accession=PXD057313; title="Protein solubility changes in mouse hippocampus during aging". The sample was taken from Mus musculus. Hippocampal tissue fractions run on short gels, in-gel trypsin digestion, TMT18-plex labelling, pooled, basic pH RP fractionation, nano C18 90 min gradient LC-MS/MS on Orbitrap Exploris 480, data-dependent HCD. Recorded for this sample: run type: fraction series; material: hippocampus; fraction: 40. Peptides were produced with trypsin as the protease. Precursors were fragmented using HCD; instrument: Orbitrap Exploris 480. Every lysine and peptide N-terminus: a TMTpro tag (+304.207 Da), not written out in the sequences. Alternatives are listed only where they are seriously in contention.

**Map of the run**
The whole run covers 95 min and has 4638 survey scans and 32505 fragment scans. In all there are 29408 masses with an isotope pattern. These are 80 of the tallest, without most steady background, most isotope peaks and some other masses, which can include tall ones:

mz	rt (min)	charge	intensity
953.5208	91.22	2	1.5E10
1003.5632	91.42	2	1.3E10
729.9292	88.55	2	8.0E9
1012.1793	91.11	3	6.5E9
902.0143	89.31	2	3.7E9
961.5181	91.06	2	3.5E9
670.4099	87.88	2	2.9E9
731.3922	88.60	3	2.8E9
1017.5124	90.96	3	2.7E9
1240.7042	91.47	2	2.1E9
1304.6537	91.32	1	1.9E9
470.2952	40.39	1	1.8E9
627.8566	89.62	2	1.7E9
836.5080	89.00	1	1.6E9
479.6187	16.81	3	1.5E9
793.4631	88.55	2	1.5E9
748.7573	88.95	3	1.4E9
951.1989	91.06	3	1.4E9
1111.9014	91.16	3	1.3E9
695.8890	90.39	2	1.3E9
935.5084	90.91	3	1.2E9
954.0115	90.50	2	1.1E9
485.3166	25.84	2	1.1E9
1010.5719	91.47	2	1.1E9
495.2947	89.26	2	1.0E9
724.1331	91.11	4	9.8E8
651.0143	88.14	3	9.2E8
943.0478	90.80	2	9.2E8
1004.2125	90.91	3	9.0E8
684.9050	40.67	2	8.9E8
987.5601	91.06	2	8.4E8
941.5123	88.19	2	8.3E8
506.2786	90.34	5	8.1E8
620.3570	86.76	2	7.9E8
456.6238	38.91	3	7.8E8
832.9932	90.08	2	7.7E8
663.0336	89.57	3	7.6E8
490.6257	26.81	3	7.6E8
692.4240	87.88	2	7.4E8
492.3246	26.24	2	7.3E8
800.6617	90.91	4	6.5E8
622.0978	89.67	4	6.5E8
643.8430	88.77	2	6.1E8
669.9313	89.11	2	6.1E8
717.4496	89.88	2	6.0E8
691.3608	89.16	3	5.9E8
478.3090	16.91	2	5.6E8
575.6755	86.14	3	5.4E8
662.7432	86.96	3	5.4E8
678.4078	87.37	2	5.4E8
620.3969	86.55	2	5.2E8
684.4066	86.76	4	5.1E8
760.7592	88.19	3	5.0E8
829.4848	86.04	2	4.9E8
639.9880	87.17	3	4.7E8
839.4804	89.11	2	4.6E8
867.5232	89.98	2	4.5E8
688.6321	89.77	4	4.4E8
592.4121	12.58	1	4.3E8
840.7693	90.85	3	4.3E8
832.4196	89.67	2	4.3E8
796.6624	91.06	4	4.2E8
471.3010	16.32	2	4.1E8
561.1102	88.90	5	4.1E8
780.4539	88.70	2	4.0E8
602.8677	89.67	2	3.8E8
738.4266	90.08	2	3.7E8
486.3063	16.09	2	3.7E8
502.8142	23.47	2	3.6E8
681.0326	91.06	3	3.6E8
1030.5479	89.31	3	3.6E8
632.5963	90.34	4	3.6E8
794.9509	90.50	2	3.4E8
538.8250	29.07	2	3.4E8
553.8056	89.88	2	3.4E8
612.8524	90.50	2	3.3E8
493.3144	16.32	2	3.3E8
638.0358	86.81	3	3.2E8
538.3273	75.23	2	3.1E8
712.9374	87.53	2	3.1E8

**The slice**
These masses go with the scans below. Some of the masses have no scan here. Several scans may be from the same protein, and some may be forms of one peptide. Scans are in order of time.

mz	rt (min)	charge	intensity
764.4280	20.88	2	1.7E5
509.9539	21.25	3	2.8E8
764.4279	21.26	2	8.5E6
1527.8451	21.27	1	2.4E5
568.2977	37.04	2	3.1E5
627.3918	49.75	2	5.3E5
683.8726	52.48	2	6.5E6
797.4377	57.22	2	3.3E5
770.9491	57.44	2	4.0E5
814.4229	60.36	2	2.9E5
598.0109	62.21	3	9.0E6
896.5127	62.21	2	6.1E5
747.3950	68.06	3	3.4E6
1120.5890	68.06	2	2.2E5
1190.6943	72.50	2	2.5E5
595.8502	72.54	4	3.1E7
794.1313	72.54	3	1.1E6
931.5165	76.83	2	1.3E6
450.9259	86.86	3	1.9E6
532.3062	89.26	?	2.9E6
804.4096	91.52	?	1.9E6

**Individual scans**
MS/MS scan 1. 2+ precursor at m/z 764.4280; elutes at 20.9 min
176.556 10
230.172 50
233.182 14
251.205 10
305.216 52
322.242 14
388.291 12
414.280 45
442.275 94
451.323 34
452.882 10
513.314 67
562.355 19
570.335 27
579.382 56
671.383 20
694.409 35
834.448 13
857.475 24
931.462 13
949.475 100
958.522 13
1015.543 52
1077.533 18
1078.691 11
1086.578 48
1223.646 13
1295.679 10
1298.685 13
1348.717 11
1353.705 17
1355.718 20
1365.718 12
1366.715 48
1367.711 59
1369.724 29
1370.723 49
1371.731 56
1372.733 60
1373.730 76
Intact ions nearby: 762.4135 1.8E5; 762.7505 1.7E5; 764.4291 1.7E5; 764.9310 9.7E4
Likeliest peptide: HAGTYDQK
Match probability: 0.99
From: Tubulin polymerization-promoting protein (Tppp, Q7TQD2)
Identified fragments:
cleaved tag	305.216
a1	414.280
b1	442.275
y1	451.323
b2	513.314
y2-NH3	562.355
b3	570.335
y2	579.382
b4	671.383
y3	694.409
b5	834.448
y4	857.475
b6-H2O	931.462
b6	949.475
y5	958.522
y6	1015.543
b7	1077.533
y7	1086.578

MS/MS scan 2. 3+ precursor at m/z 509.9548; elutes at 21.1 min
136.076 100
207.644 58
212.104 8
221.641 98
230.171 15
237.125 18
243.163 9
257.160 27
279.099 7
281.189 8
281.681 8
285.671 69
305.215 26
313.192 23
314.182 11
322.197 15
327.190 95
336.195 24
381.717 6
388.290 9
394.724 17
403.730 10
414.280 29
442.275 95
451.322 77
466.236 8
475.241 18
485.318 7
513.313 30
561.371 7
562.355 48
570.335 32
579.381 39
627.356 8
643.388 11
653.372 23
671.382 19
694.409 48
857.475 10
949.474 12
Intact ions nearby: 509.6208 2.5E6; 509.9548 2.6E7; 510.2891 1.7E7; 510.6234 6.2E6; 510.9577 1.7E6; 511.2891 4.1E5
Same neutral mass as scan 1, in a different charge state and at about the same time. Shared peaks include scan 1's b2, b3, b4, b6, y1, y2, y3 and y4.
Likeliest peptide: HAGTYDQK
Match probability: 0.99
From: Tubulin polymerization-promoting protein (Tppp, Q7TQD2)
Identified fragments:
Y immonium	136.076
b1^2	221.641
b2^2	257.160
internal YD	279.099
y2-NH3^2	281.681
b3^2	285.671
cleaved tag	305.215
b4-H2O^2	327.190
b4^2	336.195
a1	414.280
b1	442.275
y1	451.322
b6-H2O^2	466.236
b6^2	475.241
a2	485.318
b2	513.313
y2-H2O	561.371
y2-NH3	562.355
b3	570.335
y2	579.381
a4	643.388
b4-H2O	653.372
b4	671.382
y3	694.409
y4	857.475
b6	949.474

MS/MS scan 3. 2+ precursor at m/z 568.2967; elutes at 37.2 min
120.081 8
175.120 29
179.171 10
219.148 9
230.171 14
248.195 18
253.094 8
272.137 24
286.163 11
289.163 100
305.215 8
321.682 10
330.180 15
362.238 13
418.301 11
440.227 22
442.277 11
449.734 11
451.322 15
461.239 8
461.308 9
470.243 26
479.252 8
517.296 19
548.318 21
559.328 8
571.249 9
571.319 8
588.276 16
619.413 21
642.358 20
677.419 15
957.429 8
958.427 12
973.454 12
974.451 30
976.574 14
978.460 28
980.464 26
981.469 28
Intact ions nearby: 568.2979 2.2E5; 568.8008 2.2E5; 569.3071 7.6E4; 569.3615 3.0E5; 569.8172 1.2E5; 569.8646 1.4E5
Likeliest peptide: GWPSDNR
Match probability: 0.95
From: RNA guanine-N7 methyltransferase activating subunit (Ramac, Q9CQY2)
Identified fragments:
y1	175.120
y2-NH3	272.137
y2	289.163
cleaved tag	305.215
b1	362.238
b2	548.318
y5-NH3	571.249
y5	588.276

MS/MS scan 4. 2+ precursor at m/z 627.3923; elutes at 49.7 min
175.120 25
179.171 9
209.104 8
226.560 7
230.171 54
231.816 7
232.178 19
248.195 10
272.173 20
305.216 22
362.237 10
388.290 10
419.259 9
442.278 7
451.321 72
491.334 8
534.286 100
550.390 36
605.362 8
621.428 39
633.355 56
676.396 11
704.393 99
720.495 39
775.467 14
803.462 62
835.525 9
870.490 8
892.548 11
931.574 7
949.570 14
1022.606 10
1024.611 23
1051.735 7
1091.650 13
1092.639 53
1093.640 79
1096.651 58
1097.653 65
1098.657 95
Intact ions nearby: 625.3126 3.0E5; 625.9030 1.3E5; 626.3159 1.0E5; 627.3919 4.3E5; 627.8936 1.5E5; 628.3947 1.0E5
Likeliest peptide: GGDVAVK
Match probability: 0.99
From: Activin receptor type-1B (Acvr1b, Q61271)
Identified fragments:
cleaved tag	305.216
b1	362.237
b2	419.259
y1	451.321
b3	534.286
y2	550.390
a4	605.362
y3	621.428
b4	633.355
a5	676.396
b5	704.393
y4	720.495
a6	775.467
b6	803.462
y5	835.525
y6	892.548

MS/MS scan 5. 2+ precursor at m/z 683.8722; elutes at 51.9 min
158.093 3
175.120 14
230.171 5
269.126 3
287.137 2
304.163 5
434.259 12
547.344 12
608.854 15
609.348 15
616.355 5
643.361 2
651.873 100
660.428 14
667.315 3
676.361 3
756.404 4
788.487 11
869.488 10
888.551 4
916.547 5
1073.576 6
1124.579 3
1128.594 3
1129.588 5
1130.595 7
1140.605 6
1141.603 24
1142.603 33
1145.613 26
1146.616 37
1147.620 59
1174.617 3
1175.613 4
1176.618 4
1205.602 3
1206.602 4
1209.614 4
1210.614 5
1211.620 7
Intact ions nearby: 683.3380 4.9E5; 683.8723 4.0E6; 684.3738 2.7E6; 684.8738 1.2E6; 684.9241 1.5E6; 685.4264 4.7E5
Likeliest peptide: ELLQQM(ox)ER
Match probability: 0.99
From: Glutathione S-transferase LANCL1 (Lancl1, O89112)
Identified fragments:
y1-NH3	158.093
y1	175.120
y2-NH3	287.137
y2	304.163
b1	434.259
b2	547.344
p-CH4SO^2	651.873
b3	660.428
y6-CH4SO	756.404
b4	788.487
y7-CH4SO	869.488
a5	888.551
b5	916.547
b7-H2O	1174.617
b7-H2O+i	1175.613
b7-H2O+2i	1176.618

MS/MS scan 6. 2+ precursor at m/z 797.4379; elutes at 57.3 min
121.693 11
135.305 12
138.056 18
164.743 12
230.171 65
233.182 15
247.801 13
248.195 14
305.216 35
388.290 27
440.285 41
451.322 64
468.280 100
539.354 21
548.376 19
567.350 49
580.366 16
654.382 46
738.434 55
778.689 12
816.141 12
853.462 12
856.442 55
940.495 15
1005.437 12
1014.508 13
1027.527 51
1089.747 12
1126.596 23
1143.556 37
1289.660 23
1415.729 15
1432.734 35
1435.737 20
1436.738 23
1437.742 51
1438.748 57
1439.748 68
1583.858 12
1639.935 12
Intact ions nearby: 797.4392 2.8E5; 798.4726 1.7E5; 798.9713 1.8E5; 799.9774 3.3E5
Likeliest peptide: YVSSDGTEK
Match probability: 0.99
From: Ankyrin-2 (Ank2, Q8C8R3)
Identified fragments:
cleaved tag	305.216
a1	440.285
y1	451.322
b1	468.280
a2	539.354
b2	567.350
y2	580.366
b3	654.382
y4	738.434
y5	853.462
b5	856.442
y6	940.495
b7	1014.508
y7	1027.527
y8	1126.596
b8	1143.556

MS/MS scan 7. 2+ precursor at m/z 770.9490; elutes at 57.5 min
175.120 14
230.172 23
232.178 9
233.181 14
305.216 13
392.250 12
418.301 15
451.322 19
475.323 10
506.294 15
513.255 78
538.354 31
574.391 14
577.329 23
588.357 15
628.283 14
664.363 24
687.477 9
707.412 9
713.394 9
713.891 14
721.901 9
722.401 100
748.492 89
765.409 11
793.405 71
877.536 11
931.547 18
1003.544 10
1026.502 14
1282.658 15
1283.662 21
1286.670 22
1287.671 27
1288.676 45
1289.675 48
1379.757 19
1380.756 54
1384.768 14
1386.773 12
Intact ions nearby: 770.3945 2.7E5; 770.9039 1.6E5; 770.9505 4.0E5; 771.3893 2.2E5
Likeliest peptide: SNASEPLSK
Match probability: 0.99
From: Terminal nucleotidyltransferase 4B (Tent4b, Q68ED3)
Identified fragments:
cleaved tag	305.216
b1	392.250
y1	451.322
b2	506.294
y2	538.354
b3	577.329
b4	664.363
y4	748.492
a5	765.409
b5	793.405
y5	877.536
b7	1003.544

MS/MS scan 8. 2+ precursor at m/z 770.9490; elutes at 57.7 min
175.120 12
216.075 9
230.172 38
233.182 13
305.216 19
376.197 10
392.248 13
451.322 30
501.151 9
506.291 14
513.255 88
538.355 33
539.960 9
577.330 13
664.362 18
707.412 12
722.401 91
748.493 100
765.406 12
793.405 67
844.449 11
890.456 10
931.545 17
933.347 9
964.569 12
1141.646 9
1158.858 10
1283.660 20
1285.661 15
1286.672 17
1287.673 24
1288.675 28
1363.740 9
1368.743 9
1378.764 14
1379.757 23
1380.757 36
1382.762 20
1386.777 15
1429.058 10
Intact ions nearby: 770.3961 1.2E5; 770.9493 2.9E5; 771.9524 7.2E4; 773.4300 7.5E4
The same precursor as scan 7 and at about the same time. The peaks in common include that scan's b1, b2, b3, b4, b5, y1, y2 and y4.
Likeliest peptide: SNASEPLSK
Match probability: 0.99
From: Terminal nucleotidyltransferase 4B (Tent4b, Q68ED3)
Identified fragments:
cleaved tag	305.216
b1	392.248
y1	451.322
b2	506.291
y2	538.355
b3	577.330
b4	664.362
y4	748.493
a5	765.406
b5	793.405
b6	890.456
y6	964.569

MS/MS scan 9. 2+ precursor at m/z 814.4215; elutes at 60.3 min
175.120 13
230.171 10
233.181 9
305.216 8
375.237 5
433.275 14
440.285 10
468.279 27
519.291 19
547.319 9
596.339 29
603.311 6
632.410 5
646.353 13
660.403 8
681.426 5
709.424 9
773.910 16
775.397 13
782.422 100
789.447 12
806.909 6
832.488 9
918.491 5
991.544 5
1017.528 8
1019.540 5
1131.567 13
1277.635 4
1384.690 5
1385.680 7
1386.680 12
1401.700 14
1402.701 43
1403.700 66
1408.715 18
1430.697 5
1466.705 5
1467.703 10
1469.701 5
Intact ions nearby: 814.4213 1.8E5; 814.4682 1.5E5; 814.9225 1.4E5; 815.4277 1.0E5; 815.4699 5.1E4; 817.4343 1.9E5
Likeliest peptide: QNLEETM(ox)SSLR
Match probability: 0.90
From: Neuron navigator 1 (Nav1, Q8CH77) (or a close relative)
Identified fragments:
y1	175.120
cleaved tag	305.216
y3	375.237
b1	433.275
b2	547.319
a3	632.410
y6-CH4SO	646.353
b3	660.403
y7-CH4SO	775.397
p-CH4SO^2	782.422
b4	789.447
b5	918.491
a6	991.544
y9-CH4SO	1017.528
b6	1019.540
y10-CH4SO	1131.567

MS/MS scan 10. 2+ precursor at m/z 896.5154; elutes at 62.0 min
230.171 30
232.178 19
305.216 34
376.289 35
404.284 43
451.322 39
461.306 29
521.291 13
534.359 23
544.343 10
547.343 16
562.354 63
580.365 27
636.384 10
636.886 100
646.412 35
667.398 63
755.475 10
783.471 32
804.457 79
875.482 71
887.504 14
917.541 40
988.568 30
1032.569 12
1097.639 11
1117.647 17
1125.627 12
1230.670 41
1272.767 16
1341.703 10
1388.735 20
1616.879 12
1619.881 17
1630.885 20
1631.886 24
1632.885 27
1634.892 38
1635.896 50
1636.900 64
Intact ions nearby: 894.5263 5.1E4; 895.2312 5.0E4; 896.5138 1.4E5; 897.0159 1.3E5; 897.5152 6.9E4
Likeliest peptide: VGTPTDIHSEK
Match probability: 0.99
From: Ankyrin-2 (Ank2, Q8C8R3)
Identified fragments:
cleaved tag	305.216
a1	376.289
b1	404.284
y1	451.322
b2	461.306
a3	534.359
b3-H2O	544.343
b3	562.354
y2	580.365
y3	667.398
y4	804.457
b6	875.482
p-H2O^2	887.504
y5	917.541
b7	988.568
y6	1032.569
a8	1097.639
b8	1125.627
y8	1230.670
b10	1341.703
y10	1388.735

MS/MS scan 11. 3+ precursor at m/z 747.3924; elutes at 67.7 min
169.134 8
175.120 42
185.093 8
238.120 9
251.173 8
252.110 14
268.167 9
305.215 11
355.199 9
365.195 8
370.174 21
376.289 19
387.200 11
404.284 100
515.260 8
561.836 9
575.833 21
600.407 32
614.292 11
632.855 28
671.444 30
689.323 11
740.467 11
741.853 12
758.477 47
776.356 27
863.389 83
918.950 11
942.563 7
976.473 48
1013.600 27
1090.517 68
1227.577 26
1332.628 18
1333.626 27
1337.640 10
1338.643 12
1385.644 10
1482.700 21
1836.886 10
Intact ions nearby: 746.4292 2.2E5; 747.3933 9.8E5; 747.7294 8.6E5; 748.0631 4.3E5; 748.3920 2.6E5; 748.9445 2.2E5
Likeliest peptide: VPVASPSAHNISSSSGAPDR
Match probability: 0.99
From: Serine/threonine-protein kinase MARK2 (Mark2, Q05512)
Identified fragments:
y1	175.120
internal SP	185.093
internal HN	252.110
internal PVA	268.167
cleaved tag	305.215
internal PVAS	355.199
internal HNI	365.195
y3-NH3	370.174
a1	376.289
y3	387.200
b1	404.284
y5	515.260
b9^2	575.833
b3	600.407
y12^2	614.292
b10^2	632.855
b4	671.444
y7	689.323
b5-H2O	740.467
y15^2	741.853
b5	758.477
y8	776.356
y9	863.389
y19^2	918.950
b7	942.563
y10	976.473
b8	1013.600
y11	1090.517
y12	1227.577
y14	1385.644
y15	1482.700
y19	1836.886

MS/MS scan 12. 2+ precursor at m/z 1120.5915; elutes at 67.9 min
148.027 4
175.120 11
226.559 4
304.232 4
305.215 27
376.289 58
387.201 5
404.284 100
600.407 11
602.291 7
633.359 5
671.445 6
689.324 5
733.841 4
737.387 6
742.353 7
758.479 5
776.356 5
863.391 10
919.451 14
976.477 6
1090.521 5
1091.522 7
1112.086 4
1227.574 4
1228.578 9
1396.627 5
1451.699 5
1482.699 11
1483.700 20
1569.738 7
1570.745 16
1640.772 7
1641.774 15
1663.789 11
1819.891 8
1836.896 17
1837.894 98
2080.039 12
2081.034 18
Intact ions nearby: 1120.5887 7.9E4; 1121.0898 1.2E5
The same neutral mass as scan 11, at another charge and at about the same time. The peaks in common include scan 11's y7, y8, y9, y10, y11, y12, y15 and y19.
Likeliest peptide: VPVASPSAHNISSSSGAPDR
Match probability: 0.99
From: Serine/threonine-protein kinase MARK2 (Mark2, Q05512)
Identified fragments:
y1	175.120
cleaved tag	305.215
a1	376.289
y3	387.201
b1	404.284
b3	600.407
y6	602.291
b4	671.445
y7	689.324
b5	758.479
y8	776.356
y9	863.391
y10	976.477
y11	1090.521
y11+i	1091.522
p-NH3^2	1112.086
y12	1227.574
y15	1482.699
y16	1569.738
y17	1640.772
y19	1836.896

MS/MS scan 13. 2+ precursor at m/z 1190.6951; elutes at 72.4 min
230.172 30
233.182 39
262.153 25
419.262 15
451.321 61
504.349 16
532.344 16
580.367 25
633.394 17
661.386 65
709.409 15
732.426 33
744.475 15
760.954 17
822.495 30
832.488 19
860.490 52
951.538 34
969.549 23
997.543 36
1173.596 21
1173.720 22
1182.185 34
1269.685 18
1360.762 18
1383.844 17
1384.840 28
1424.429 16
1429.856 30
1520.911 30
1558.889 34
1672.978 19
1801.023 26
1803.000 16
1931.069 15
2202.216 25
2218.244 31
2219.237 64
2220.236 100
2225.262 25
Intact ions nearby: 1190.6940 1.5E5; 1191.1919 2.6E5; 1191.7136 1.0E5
Likeliest peptide: NLEAQHKELEEK
Match probability: 0.99
From: Septin-7 (Septin7, O55131)
Identified fragments:
b1	419.262
y1	451.321
a2	504.349
b2	532.344
y2	580.367
a3	633.394
b3	661.386
y3	709.409
b4	732.426
y7^2	760.954
y4	822.495
a5	832.488
b5	860.490
y5	951.538
a6	969.549
b6	997.543
p-NH3^2	1182.185
y6	1383.844
y6+i	1384.840
b7	1429.856
y7	1520.911
b8	1558.889
b10	1801.023

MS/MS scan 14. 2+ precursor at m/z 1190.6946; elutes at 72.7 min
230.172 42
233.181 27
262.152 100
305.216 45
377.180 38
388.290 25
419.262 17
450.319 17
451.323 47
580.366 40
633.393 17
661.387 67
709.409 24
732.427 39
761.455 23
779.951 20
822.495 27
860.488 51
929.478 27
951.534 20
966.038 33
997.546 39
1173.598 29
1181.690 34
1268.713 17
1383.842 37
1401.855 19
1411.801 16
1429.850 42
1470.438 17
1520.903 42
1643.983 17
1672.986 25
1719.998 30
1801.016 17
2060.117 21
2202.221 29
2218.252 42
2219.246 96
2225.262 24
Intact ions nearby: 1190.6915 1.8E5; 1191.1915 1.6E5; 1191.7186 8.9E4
The same precursor as scan 13 and at about the same time. The peaks in common include scan 13's b10, y1, y2, y3, y4, y5, y6 and y7.
Likeliest peptide: NLEAQHKELEEK
Match probability: 0.99
From: Septin-7 (Septin7, O55131)
Identified fragments:
cleaved tag	305.216
b1	419.262
y1	451.323
y2	580.366
a3	633.393
b3	661.387
y3	709.409
b4	732.427
b8^2	779.951
y4	822.495
b5	860.488
y5	951.534
b6	997.546
p-H2O^2	1181.690
y6	1383.842
a7	1401.855
b7	1429.850
y7	1520.903
y9	1719.998
b10	1801.016

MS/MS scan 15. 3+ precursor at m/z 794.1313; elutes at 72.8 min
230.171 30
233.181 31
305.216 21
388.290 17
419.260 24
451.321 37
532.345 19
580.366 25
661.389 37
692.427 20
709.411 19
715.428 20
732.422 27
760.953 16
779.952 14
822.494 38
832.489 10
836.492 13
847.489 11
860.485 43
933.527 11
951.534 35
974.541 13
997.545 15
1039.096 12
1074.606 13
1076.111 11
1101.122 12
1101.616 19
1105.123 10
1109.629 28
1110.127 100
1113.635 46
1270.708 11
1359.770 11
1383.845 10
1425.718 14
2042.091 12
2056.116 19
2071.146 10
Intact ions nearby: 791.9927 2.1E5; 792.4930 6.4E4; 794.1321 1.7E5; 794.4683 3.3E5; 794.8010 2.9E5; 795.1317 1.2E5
The same neutral mass as scan 14, in a different charge state and at about the same time. The peaks in common include that scan's b6, b8^2, y1, y2, y3, y4, y5 and y6.
Likeliest peptide: NLEAQHKELEEK
Match probability: 0.99
From: Septin-7 (Septin7, O55131)
Identified fragments:
cleaved tag	305.216
b1	419.260
y1	451.321
b2	532.345
y2	580.366
b3	661.389
y6^2	692.427
y3	709.411
b7^2	715.428
b4	732.422
y7^2	760.953
b8^2	779.952
y4	822.494
a5	832.489
b9^2	836.492
b5	860.485
y5-H2O	933.527
y5	951.534
b6	997.545
y6	1383.845

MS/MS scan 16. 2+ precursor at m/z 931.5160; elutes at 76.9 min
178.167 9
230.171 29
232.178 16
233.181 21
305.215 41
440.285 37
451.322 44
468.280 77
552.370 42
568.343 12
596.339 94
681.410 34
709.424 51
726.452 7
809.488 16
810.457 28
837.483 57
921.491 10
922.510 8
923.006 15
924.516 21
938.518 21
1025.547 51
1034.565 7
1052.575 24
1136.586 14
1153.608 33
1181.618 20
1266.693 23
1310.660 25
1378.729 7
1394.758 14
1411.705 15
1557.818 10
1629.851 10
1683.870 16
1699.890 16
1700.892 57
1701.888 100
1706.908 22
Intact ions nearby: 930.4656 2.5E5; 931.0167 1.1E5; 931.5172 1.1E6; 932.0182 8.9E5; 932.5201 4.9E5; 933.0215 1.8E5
Likeliest peptide: YQLQSQEETK
Match probability: 0.99
From: Neuron navigator 1 (Nav1, Q8CH77)
Identified fragments:
cleaved tag	305.215
a1	440.285
y1	451.322
b1	468.280
y2	552.370
a2	568.343
b2	596.339
y3	681.410
b3	709.424
a4	809.488
y4	810.457
b4	837.483
y5-NH3	921.491
p-H2O^2	922.510
p-NH3^2	923.006
b5	924.516
y5	938.518
y6	1025.547
b6-H2O	1034.565
b6	1052.575
y7-NH3	1136.586
y7	1153.608
b7	1181.618
y8	1266.693
b8	1310.660
y9	1394.758
b9	1411.705

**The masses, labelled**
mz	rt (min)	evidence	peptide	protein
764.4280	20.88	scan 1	HAGTYDQK	Tppp
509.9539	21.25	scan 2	HAGTYDQK	Tppp
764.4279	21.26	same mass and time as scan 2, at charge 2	HAGTYDQK	Tppp
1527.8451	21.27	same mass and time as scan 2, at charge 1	HAGTYDQK	Tppp
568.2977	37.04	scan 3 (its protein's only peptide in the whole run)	GWPSDNR	Ramac (rests on one peptide)
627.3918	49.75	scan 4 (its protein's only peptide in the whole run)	GGDVAVK	Acvr1b (rests on one peptide)
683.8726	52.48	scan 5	ELLQQM(ox)ER	Lancl1
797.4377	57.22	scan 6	YVSSDGTEK	Ank2
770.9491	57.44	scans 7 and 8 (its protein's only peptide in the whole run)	SNASEPLSK	Tent4b (rests on one peptide)
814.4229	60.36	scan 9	QNLEETM(ox)SSLR	Nav1 (or a close relative)
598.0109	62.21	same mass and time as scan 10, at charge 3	VGTPTDIHSEK	Ank2
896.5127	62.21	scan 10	VGTPTDIHSEK	Ank2
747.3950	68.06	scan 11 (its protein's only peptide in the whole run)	VPVASPSAHNISSSSGAPDR	Mark2 (rests on one peptide)
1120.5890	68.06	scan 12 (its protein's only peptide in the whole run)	VPVASPSAHNISSSSGAPDR	Mark2 (rests on one peptide)
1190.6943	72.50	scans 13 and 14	NLEAQHKELEEK	Septin7
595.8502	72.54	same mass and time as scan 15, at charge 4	NLEAQHKELEEK	Septin7
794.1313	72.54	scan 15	NLEAQHKELEEK	Septin7
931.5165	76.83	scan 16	YQLQSQEETK	Nav1
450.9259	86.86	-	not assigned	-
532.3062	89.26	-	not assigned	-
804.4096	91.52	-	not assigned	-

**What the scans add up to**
- Scans 6 and 10: 2 peptides of Ankyrin-2 (Ank2, Q8C8R3). These scans cover residues 2230-2240 and 3848-3856 of its 3898 residues.
- Scans 9 and 16: 2 peptides of Neuron navigator 1 (Nav1, Q8CH77). These scans cover residues 273-283 and 948-957 of its 1875 residues. 1 of the peptides could also come from a close relative.